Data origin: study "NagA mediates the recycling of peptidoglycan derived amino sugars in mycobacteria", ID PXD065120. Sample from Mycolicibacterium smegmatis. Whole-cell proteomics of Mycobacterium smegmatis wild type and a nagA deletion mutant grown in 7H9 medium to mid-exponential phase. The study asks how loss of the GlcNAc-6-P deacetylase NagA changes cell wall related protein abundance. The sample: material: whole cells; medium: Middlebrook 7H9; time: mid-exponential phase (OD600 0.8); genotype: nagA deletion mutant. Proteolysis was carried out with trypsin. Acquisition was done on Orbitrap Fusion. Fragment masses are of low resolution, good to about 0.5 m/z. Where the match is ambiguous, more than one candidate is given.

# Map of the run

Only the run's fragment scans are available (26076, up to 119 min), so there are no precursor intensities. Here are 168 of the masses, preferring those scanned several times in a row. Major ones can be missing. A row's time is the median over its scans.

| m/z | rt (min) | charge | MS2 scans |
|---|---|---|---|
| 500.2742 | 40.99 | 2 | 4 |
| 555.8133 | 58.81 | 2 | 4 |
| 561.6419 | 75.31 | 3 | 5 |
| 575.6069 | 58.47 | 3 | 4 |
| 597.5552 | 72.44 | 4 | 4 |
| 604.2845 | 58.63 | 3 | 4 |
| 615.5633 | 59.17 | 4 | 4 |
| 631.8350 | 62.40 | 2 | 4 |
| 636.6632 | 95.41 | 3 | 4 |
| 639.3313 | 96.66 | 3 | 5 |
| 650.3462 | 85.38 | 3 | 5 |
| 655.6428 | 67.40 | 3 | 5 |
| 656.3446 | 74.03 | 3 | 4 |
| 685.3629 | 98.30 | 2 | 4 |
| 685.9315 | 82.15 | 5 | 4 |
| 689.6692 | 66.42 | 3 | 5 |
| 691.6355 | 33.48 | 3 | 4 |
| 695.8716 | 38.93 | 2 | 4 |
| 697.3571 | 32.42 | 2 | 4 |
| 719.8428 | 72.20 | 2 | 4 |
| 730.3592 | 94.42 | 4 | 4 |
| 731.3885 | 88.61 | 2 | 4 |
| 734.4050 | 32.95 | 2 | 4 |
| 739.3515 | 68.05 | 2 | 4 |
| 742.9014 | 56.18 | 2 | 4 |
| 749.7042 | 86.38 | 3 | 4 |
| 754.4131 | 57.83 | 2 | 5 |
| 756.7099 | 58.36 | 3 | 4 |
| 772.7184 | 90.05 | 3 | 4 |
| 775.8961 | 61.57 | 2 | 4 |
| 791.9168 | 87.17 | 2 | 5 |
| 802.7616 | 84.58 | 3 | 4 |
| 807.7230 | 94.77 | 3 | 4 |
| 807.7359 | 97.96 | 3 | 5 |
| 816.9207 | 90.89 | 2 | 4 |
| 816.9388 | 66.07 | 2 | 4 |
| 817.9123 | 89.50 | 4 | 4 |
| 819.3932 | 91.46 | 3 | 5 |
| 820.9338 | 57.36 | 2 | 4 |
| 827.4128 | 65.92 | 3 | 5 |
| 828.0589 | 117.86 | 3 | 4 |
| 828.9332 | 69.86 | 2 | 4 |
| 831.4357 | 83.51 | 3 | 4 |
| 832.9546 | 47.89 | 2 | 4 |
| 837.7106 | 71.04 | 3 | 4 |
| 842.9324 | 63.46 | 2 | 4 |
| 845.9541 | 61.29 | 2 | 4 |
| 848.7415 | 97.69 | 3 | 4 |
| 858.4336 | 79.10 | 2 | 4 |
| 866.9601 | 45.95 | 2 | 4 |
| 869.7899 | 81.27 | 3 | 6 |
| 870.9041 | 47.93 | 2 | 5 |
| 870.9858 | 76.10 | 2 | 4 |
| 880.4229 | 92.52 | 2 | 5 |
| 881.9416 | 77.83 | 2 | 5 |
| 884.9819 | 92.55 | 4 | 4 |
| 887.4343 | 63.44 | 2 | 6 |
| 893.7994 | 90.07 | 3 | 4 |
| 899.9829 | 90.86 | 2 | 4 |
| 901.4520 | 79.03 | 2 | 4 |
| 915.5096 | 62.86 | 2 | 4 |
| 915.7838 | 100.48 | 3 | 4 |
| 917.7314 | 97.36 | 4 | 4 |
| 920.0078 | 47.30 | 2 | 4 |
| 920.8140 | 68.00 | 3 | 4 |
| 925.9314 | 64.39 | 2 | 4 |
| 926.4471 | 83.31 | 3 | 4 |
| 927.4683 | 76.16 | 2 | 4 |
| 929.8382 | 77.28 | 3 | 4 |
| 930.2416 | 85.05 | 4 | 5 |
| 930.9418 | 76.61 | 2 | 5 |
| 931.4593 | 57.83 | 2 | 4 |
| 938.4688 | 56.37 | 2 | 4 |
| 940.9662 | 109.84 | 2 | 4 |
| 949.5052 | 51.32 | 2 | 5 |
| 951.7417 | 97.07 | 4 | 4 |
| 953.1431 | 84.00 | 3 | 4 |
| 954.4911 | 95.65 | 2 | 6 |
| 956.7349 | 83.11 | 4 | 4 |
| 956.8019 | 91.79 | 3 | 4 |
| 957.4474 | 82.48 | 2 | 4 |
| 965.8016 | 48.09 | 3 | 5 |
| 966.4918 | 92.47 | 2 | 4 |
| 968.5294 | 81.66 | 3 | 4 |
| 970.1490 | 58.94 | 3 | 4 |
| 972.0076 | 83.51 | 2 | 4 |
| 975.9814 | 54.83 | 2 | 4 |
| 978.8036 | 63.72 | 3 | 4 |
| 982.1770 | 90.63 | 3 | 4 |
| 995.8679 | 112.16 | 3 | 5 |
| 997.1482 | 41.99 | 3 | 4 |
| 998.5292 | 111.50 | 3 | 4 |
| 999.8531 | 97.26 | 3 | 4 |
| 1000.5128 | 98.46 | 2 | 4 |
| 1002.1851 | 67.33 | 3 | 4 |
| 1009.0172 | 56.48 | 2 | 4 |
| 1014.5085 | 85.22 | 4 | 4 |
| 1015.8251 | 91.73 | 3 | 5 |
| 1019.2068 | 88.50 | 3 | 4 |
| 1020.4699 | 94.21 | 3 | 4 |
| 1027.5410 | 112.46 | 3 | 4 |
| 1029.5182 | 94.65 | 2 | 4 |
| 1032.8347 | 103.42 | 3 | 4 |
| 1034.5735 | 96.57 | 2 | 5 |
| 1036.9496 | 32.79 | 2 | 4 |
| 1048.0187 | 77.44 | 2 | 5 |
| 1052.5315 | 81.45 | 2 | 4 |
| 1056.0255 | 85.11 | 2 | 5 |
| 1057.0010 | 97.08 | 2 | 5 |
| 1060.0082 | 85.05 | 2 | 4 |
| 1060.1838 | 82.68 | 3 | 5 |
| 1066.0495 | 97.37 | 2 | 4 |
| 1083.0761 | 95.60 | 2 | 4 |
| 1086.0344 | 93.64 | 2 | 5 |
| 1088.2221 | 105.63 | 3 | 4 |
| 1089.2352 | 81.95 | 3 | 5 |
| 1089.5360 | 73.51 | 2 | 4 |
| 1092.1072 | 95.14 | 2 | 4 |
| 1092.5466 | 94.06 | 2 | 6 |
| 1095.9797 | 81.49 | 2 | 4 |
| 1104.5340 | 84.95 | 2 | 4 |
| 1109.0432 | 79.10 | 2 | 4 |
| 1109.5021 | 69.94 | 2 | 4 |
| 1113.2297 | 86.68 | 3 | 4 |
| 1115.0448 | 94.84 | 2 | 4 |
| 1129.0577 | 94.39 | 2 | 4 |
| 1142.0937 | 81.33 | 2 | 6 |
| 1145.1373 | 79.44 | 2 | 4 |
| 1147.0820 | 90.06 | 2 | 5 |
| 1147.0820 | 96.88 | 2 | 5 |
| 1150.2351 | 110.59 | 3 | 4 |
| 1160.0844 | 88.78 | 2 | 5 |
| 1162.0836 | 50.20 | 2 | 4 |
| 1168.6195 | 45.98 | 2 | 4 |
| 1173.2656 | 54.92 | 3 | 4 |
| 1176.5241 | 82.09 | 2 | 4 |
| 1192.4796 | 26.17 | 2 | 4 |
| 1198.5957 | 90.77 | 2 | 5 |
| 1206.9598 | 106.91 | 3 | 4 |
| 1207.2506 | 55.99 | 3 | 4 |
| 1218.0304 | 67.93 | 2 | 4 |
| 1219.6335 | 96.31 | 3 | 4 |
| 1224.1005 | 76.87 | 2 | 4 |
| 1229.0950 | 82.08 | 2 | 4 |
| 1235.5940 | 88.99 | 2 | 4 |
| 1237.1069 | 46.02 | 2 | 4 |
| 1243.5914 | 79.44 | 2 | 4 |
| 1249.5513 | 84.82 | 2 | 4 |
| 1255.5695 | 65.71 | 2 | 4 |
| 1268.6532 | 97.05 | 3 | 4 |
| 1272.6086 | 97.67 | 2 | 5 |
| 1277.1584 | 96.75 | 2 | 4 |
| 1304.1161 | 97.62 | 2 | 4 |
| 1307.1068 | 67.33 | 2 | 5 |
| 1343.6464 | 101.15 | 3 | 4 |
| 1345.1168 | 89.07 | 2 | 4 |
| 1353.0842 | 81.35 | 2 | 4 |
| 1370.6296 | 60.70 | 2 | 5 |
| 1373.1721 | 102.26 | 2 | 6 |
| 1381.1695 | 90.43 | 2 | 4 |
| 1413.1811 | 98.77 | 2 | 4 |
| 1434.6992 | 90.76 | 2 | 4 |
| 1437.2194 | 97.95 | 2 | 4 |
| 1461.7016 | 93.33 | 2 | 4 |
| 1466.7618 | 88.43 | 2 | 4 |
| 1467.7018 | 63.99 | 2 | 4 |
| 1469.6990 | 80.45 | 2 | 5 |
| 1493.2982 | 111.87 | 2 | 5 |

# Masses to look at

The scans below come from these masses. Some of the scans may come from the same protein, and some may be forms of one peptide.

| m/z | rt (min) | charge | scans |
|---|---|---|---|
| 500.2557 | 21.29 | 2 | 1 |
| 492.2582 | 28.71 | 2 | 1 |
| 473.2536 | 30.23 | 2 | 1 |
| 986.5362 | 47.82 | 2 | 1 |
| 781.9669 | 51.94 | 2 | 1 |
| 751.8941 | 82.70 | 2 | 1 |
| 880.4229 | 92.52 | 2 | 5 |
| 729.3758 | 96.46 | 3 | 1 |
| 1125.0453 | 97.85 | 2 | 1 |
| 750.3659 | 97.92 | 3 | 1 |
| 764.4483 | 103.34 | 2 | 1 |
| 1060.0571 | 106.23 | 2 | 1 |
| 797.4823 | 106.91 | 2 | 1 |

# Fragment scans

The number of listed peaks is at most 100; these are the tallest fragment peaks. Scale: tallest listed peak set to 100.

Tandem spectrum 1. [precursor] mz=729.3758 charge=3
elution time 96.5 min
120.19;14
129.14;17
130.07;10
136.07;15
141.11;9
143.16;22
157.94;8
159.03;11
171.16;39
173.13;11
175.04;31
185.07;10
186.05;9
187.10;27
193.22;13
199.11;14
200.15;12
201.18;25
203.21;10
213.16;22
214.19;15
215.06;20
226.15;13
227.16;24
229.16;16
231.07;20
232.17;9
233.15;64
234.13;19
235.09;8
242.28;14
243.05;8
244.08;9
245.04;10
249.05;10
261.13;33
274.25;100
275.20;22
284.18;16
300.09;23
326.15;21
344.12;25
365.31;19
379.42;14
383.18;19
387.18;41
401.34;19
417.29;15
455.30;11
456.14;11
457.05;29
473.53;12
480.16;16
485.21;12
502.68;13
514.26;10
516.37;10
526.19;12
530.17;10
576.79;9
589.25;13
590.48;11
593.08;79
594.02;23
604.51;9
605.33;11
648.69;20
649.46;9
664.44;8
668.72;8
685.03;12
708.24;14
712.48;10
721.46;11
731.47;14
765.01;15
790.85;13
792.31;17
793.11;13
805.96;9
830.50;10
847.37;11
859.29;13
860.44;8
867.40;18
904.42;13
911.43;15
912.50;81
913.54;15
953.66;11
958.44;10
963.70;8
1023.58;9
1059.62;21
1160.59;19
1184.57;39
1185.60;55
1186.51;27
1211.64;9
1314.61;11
Sequence: LFETLVAVEPEVEHGFDVR (99%)
Ion assignments:
mz,ion
175.04,y1
274.25,y2
859.29,y7
958.44,y8
1184.57,y10
963.70,y17(2+)
261.13,b2
664.44,b12(2+)
233.15,a2
593.08,y5 or y10(2+)
120.19,imm. F
860.44,y7 isotope

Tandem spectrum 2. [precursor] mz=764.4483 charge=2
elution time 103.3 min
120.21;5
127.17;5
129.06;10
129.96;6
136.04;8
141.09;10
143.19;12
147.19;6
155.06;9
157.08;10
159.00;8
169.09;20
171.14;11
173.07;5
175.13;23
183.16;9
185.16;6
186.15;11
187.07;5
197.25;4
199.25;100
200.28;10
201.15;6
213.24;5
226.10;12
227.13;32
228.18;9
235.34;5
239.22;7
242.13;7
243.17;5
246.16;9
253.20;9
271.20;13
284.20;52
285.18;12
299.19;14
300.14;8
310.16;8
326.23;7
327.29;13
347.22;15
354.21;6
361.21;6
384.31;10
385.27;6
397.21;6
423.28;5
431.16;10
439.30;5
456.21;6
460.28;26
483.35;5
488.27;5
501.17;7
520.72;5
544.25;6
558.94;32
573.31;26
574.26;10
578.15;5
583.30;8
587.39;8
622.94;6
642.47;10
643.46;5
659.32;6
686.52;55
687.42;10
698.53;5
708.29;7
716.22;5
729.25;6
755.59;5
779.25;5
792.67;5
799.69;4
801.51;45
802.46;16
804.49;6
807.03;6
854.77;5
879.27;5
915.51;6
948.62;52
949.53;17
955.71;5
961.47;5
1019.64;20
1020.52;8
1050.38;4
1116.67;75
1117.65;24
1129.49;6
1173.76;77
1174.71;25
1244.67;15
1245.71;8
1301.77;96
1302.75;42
Sequence: IIGAGPAFDLILTAR (99%)
Ion assignments:
mz,ion
175.13,y1
246.16,y2
347.22,y3
460.28,y4
573.31,y5
686.52,y6
801.51,y7
948.62,y8
1019.64,y9
1116.67,y10
558.94,y10(2+)
1173.76,y11
587.39,y11(2+)
1244.67,y12
622.94,y12(2+)
1301.77,y13
227.13,b2
284.20,b3
157.08,y1-H2O
642.47,y13-H2O(2+)
199.25,a2
327.29,a4
384.31,a5
755.59,precursor-H2O(2+)
120.21,imm. F
574.26,y5 isotope
687.42,y6 isotope
802.46,y7 isotope
949.53,y8 isotope
1020.52,y9 isotope
1117.65,y10 isotope
1174.71,y11 isotope
1245.71,y12 isotope
1302.75,y13 isotope

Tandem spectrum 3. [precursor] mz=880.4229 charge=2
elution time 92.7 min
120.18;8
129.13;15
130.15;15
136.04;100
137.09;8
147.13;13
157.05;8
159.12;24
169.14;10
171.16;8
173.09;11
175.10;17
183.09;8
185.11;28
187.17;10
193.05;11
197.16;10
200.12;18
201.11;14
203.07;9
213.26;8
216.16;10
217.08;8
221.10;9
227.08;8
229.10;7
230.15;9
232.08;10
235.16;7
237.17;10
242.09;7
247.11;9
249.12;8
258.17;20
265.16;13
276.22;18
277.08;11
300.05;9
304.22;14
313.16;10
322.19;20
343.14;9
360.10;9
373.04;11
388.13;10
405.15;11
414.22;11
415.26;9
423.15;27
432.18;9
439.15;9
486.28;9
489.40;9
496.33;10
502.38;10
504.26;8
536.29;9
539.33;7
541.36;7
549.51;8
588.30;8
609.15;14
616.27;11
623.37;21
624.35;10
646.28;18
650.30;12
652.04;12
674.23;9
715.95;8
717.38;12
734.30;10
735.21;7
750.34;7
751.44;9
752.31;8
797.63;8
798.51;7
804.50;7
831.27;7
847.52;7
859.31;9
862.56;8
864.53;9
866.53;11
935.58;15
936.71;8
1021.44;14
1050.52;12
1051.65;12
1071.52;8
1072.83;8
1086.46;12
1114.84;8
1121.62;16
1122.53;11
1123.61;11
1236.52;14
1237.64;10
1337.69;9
Sequence: TGYTTDADALQSLFEK (99%)
Ion assignments:
mz,ion
147.13,y1
276.22,y2
536.29,y4
623.37,y5
751.44,y6
864.53,y7
935.58,y8
1050.52,y9
1121.62,y10
1236.52,y11
159.12,b2
322.19,b3
129.13,y1-H2O
258.17,y2-H2O
847.52,y7-NH3
304.22,b3-H2O
496.33,a5
405.15,b4-H2O or y3-H2O
423.15,b4 or y3
1337.69,y12 or b13
120.18,imm. F
136.04,imm. Y
624.35,y5 isotope
936.71,y8 isotope
1122.53,y10 isotope
1237.64,y11 isotope

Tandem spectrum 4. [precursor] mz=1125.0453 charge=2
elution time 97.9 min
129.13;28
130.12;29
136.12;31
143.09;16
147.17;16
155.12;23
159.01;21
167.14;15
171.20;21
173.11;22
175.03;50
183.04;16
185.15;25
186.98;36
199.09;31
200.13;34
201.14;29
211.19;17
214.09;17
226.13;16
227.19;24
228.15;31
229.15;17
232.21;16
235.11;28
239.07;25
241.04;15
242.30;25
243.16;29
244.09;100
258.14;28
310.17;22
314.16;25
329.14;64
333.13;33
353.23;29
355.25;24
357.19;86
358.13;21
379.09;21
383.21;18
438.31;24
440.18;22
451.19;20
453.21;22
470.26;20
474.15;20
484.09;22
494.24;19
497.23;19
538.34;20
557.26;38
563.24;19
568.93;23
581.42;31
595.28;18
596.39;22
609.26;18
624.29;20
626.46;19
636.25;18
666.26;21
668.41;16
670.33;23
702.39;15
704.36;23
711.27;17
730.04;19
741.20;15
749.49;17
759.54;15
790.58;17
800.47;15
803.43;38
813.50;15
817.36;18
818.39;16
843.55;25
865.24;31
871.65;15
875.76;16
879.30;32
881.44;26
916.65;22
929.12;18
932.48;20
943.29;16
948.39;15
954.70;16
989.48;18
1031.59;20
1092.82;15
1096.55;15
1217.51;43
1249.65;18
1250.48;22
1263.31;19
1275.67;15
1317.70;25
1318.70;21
Sequence: DAGLIEAFNTGEDLHSFVASR (99%)
Ion assignments:
mz,ion
175.03,y1
333.13,y3
666.26,y6
803.43,y7
1031.59,y9
1217.51,y11
609.26,y11(2+)
186.98,b2
244.09,b3
357.19,b4
470.26,b5
670.33,b7
817.36,b8
226.13,b3-H2O
159.01,a2
329.14,a4
358.13,b4 isotope

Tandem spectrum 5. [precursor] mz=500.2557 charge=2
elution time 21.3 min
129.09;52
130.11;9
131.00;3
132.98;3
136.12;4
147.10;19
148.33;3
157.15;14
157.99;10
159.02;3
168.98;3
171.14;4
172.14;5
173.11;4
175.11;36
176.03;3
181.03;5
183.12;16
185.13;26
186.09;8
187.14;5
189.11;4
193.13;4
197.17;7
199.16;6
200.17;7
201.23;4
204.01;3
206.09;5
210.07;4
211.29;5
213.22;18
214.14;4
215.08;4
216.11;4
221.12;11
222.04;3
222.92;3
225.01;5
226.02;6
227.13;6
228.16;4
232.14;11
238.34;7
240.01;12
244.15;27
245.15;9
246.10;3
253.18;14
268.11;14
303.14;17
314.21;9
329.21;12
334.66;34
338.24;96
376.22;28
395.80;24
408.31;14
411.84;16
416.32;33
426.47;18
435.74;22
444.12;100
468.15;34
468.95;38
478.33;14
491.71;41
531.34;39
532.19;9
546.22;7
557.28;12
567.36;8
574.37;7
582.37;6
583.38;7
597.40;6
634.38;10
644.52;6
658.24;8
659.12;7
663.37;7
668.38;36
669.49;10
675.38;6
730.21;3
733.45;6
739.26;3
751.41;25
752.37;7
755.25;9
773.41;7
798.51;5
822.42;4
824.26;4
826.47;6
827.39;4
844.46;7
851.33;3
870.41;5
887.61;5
Sequence: LAM[Oxidation]HDLAGR (99%)
Ion assignments:
mz,ion
175.11,y1
232.14,y2
303.14,y3
416.32,y4
531.34,y5
668.38,y6
334.66,y6(2+)
408.31,y7(2+)
444.12,y8(2+)
185.13,b2
314.21,b3-H2O
157.15,a2 or y1-H2O
491.71,precursor-H2O(2+)
532.19,y5 isotope
669.49,y6 isotope

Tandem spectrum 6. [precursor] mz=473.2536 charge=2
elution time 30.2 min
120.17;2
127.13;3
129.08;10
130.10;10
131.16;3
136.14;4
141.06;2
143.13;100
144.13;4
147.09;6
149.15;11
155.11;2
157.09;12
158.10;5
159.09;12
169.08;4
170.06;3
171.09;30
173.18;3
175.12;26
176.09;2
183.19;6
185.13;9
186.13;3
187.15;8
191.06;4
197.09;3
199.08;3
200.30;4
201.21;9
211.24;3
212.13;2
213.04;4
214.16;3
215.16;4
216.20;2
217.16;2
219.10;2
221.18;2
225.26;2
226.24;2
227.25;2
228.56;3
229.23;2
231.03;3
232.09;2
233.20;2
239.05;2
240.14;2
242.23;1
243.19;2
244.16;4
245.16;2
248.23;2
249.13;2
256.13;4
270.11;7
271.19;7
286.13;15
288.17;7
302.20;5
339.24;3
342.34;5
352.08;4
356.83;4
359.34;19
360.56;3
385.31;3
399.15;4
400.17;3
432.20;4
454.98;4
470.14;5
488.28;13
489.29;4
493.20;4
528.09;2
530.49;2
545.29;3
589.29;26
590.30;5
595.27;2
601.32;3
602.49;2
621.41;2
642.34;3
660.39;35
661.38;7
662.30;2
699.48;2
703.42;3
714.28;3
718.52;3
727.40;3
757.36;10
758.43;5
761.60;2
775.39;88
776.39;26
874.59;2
Sequence: AVDATEALR (99%)
Ion assignments:
mz,ion
175.12,y1
288.17,y2
359.34,y3
488.28,y4
589.29,y5
660.39,y6
775.39,y7
171.09,b2
286.13,b3
157.09,y1-H2O
642.34,y6-H2O
757.36,y7-H2O
339.24,b4-H2O
143.13,a2
489.29,y4 isotope
590.30,y5 isotope
661.38,y6 isotope
776.39,y7 isotope

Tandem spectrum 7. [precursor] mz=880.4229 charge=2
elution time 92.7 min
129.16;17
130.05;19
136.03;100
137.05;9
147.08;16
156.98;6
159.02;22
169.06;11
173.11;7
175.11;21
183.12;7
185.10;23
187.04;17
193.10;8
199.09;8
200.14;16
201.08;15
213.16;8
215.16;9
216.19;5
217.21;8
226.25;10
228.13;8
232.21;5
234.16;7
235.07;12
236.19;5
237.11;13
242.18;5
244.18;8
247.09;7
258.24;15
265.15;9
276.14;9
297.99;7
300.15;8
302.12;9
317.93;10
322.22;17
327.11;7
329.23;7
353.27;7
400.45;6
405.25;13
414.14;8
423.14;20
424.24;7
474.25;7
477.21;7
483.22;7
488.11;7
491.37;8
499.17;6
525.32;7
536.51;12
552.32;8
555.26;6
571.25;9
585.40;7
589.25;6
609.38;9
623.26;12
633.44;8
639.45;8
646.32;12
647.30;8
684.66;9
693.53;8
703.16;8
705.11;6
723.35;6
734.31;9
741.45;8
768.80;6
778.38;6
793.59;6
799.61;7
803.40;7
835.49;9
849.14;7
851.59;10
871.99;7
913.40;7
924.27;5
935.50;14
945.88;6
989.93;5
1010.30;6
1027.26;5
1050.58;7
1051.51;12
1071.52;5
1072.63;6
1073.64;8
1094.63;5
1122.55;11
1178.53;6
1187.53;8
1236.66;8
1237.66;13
Same precursor as scan 3 and at about the same time. Recurring here: scan 3's b2, b3, y1, y2, y5, y8, y9 and y11.
Sequence: TGYTTDADALQSLFEK (99%)
Ion assignments:
mz,ion
147.08,y1
276.14,y2
623.26,y5
935.50,y8
1050.58,y9
1236.66,y11
159.02,b2
322.22,b3
129.16,y1-H2O
130.05,y1-NH3
734.31,y6-NH3
405.25,y3-H2O or b4-H2O
423.14,y3 or b4
136.03,imm. Y

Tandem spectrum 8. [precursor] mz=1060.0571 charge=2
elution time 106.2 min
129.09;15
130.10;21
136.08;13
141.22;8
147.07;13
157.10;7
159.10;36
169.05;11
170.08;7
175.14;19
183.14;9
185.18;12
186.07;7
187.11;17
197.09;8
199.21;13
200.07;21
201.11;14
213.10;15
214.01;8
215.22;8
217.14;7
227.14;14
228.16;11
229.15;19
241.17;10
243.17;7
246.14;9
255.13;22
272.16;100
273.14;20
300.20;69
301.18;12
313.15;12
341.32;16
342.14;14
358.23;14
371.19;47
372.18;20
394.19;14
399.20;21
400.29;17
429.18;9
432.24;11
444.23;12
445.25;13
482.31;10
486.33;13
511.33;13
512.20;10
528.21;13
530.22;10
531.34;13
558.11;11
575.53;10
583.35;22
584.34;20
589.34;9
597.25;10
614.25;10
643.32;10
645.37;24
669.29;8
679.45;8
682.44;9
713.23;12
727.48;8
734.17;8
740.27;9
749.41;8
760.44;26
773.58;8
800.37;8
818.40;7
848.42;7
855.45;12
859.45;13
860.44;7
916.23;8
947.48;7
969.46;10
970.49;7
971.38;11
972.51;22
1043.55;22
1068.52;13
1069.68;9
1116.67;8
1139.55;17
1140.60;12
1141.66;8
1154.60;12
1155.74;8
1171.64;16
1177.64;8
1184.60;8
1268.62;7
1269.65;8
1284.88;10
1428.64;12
Sequence: WIVEYGSLQALVDNVDAVK (99%)
Ion assignments:
mz,ion
147.07,y1
246.14,y2
432.24,y4
531.34,y5
645.37,y6
760.44,y7
859.45,y8
972.51,y9
1043.55,y10
1171.64,y11
1428.64,y14
300.20,b2
399.20,b3
528.21,b4
129.09,y1-H2O
130.10,y1-NH3
229.15,y2-NH3
1154.60,y11-NH3
818.40,b7-NH3
272.16,a2
371.19,a3
136.08,imm. Y
860.44,y8 isotope
1155.74,y11-NH3 isotope

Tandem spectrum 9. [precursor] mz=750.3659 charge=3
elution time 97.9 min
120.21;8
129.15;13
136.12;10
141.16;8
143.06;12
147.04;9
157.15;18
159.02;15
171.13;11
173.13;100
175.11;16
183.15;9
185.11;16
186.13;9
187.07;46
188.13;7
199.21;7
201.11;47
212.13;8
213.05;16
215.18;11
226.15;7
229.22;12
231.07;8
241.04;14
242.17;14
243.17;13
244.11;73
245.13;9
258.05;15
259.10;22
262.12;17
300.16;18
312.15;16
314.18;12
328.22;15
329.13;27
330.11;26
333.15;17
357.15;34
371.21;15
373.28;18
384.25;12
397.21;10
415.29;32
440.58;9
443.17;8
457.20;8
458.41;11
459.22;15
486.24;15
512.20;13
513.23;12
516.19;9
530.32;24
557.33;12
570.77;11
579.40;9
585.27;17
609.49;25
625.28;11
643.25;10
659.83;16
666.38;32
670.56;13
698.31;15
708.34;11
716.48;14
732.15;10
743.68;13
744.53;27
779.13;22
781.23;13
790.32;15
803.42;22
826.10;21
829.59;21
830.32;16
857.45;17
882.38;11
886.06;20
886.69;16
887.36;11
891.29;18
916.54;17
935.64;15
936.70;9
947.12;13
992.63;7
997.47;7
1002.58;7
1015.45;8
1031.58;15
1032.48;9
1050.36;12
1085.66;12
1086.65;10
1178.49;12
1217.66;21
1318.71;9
The same neutral mass as scan 4, in a different charge state and at about the same time. The peaks in common include that scan's b4, y1, y3, y6, y7, y9, y11 and y11(2+).
Sequence: DAGLIEAFNTGEDLHSFVASR (98%)
Ion assignments:
mz,ion
175.11,y1
262.12,y2
333.15,y3
579.40,y5
666.38,y6
803.42,y7
916.54,y8
1031.58,y9
1217.66,y11
609.49,y11(2+)
1318.71,y12
659.83,y12(2+)
790.32,y14(2+)
826.10,y15(2+)
947.12,y17(2+)
187.07,b2
244.11,b3
357.15,b4
157.15,y1-H2O
415.29,y4-NH3
226.15,b3-H2O
1015.45,b10-NH3
744.53,precursor-H2O(3+)
120.21,imm. F

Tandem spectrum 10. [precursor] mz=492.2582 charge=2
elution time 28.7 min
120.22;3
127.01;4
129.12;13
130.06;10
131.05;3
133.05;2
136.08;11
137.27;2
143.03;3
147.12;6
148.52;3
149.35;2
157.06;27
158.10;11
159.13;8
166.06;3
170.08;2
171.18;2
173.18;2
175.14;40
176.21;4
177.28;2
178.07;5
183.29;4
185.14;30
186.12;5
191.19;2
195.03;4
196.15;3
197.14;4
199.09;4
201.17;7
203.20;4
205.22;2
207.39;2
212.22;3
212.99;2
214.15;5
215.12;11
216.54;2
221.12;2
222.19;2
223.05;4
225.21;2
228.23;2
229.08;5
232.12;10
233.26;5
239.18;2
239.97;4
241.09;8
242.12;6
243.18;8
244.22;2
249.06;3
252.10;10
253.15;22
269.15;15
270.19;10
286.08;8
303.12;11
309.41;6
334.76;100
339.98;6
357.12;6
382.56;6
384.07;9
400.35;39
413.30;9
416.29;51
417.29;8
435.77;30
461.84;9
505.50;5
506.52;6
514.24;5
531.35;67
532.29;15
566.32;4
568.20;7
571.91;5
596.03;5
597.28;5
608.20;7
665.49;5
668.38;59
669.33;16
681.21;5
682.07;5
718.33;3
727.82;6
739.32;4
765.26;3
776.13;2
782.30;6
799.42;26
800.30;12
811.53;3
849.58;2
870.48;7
Relative to scan 5, the neutral mass is about 16.00 Da lighter. Recurring here: that scan's b2, y1, y2, y3, y4, y5, y6 and y6(2+). Moved by the same mass, divided by the ion's charge: scan 5's y7(2+) to 400.35, y8(2+) to 435.77.
Sequence: LAMHDLAGR (99%)
Ion assignments:
mz,ion
175.14,y1
232.12,y2
303.12,y3
416.29,y4
531.35,y5
668.38,y6
334.76,y6(2+)
799.42,y7
400.35,y7(2+)
870.48,y8
435.77,y8(2+)
185.14,b2
568.20,b5
214.15,y2-H2O
215.12,y2-NH3
286.08,y3-NH3
514.24,y5-NH3
157.06,a2 or y1-H2O
417.29,y4 isotope
532.29,y5 isotope
669.33,y6 isotope
800.30,y7 isotope

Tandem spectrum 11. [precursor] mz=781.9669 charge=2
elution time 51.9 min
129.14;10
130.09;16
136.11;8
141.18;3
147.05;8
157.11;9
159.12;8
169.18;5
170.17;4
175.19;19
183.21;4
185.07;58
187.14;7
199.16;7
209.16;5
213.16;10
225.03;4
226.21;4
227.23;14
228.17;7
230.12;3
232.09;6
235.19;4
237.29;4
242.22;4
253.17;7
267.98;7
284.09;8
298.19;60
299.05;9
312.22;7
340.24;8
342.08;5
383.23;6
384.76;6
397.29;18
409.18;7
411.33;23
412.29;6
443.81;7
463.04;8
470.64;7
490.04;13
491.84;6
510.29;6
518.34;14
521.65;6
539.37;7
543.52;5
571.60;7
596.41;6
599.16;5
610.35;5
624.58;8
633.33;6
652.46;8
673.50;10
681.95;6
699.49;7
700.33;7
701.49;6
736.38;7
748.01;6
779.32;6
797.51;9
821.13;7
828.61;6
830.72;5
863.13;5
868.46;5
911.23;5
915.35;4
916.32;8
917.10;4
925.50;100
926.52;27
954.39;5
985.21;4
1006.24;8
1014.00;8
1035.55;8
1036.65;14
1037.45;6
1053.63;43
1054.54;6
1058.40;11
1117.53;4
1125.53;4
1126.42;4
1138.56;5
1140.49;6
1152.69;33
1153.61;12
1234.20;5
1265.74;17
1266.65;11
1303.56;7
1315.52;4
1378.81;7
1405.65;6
Sequence: ALILVQPEDRPALK (99%)
Ion assignments:
mz,ion
147.05,y1
699.49,y6
828.61,y7
925.50,y8
1053.63,y9
1152.69,y10
1265.74,y11
1378.81,y12
185.07,b2
298.19,b3
411.33,b4
510.29,b5
652.46,b12(2+)
129.14,y1-H2O
130.09,y1-NH3
242.22,y2-H2O
1035.55,y9-H2O
1036.65,y9-NH3
518.34,y9-H2O(2+)
157.11,a2
383.23,a4
610.35,a6
412.29,b4 isotope
926.52,y8 isotope
1037.45,y9-NH3 isotope
1054.54,y9 isotope
1153.61,y10 isotope
1266.65,y11 isotope

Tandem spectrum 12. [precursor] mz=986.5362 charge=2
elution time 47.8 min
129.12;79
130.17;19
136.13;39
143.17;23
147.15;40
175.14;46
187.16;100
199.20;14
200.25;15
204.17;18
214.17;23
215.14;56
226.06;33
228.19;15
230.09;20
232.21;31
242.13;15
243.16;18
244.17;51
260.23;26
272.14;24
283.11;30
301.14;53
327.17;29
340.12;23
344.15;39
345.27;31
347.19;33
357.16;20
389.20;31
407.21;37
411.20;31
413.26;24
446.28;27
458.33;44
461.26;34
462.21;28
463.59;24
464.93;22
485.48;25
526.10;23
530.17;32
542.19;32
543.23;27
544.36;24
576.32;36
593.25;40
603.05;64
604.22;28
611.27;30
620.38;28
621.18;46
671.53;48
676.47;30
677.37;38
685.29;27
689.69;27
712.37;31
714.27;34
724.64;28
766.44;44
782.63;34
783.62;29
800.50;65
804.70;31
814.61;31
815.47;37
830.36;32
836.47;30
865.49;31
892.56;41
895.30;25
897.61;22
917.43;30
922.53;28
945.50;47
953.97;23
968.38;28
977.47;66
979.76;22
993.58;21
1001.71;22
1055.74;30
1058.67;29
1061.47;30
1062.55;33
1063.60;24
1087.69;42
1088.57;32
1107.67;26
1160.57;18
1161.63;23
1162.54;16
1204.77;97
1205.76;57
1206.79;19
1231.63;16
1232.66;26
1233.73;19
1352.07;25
Sequence: TLENYFPNKVHQQLIK (99%)
Ion assignments:
mz,ion
147.15,y1
260.23,y2
766.44,y6
865.49,y7
993.58,y8
1107.67,y9
1204.77,y10
603.05,y10(2+)
676.47,y11(2+)
215.14,b2
344.15,b3
458.33,b4
621.18,b5
129.12,y1-H2O
243.16,y2-NH3
187.16,a2
977.47,precursor-H2O(2+)
136.13,imm. Y
1205.76,y10 isotope

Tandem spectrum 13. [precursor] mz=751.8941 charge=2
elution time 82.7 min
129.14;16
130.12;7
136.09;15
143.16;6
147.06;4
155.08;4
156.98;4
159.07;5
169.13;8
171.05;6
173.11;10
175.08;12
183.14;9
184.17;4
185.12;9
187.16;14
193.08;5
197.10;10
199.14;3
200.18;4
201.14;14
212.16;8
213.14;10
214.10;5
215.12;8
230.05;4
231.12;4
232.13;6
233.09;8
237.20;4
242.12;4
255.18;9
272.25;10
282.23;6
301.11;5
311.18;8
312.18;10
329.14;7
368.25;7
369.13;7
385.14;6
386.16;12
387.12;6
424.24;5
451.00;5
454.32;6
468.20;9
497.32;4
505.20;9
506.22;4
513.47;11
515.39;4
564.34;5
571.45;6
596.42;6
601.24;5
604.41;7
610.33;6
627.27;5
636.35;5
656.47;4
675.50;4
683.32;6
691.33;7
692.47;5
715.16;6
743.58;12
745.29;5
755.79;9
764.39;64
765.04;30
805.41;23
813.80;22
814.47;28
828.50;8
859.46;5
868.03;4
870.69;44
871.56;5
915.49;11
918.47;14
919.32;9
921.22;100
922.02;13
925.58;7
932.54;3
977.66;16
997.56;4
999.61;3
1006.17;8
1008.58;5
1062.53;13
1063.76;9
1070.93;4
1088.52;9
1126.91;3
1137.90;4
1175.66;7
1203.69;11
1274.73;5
Sequence: VTVDGLLNSVASDGR (90%)
Ion assignments:
mz,ion
175.08,y1
232.13,y2
505.20,y5
604.41,y6
691.33,y7
805.41,y8
918.47,y9
1088.52,y11
1203.69,y12
201.14,b2
215.12,y2-NH3
329.14,y3-H2O
183.14,b2-H2O
282.23,b3-H2O
454.32,b5-H2O
173.11,a2
272.25,a3
919.32,y9 isotope

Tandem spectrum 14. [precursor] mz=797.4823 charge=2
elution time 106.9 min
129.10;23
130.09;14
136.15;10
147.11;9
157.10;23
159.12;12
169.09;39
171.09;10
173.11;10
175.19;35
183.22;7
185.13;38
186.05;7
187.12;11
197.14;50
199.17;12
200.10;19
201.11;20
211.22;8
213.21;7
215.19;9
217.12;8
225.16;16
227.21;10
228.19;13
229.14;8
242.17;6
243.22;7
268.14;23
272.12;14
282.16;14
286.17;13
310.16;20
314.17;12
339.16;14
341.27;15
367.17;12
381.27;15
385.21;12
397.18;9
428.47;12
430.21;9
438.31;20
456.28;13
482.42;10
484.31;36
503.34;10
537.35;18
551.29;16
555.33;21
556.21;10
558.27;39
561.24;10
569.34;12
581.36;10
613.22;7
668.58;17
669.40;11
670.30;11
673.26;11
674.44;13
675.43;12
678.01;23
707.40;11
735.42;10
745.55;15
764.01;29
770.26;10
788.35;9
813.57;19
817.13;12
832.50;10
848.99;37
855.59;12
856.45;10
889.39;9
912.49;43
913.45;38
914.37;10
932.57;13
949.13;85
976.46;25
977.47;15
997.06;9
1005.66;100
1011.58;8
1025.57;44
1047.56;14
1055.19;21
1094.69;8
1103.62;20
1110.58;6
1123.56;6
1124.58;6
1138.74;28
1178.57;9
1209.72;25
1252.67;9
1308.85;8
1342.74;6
Sequence: ALTVALLDEIAPLVR (99%)
Ion assignments:
mz,ion
175.19,y1
484.31,y4
555.33,y5
668.58,y6
912.49,y8
1025.57,y9
1138.74,y10
1209.72,y11
1308.85,y12
185.13,b2
286.17,b3
385.21,b4
456.28,b5
569.34,b6
1110.58,b11
537.35,y5-H2O
268.14,b3-H2O
367.17,b4-H2O
438.31,b5-H2O
551.29,b6-H2O
1011.58,a10
157.10,a2 or y1-H2O
788.35,precursor-H2O(2+)

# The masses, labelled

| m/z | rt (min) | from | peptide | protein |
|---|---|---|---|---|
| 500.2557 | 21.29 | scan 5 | LAM[Oxidation]HDLAGR | polA |
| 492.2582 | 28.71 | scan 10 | LAMHDLAGR | polA |
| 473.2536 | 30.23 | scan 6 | AVDATEALR | Enoyl-CoA hydratase/isomerase (I7FYQ5) |
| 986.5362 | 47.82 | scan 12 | TLENYFPNKVHQQLIK | rpsI |
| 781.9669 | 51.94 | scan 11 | ALILVQPEDRPALK | rpsI |
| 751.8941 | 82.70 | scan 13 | VTVDGLLNSVASDGR | polA |
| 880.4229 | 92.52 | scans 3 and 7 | TGYTTDADALQSLFEK | polA |
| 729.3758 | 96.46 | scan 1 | LFETLVAVEPEVEHGFDVR | polA |
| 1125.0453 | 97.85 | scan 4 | DAGLIEAFNTGEDLHSFVASR | polA |
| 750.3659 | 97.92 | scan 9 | DAGLIEAFNTGEDLHSFVASR | polA |
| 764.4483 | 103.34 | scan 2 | IIGAGPAFDLILTAR | Enoyl-CoA hydratase/isomerase (I7FYQ5) |
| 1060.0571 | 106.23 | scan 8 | WIVEYGSLQALVDNVDAVK | polA |
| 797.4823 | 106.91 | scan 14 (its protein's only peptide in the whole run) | ALTVALLDEIAPLVR | Uracil phosphoribosyltransferase (I7GBF1) (rests on one peptide) |

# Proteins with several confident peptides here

- Scans 1, 3, 4, 5, 7, 8, 9, 10 and 13: 6 peptides of DNA polymerase I (polA, I7G3P9). These scans cover residues 223-241, 303-321, 404-412, 583-598, 618-632 and 699-719 of its 908 residues.
- Scans 2 and 6: 2 peptides of Enoyl-CoA hydratase/isomerase (MSMEI_1700, I7FYQ5). These scans cover residues 175-198 of its 276 residues.
- Scans 11 and 12: 2 peptides of Small ribosomal subunit protein uS9 (rpsI, A0QSP9). These scans cover residues 54-69 and 106-119 of its 150 residues.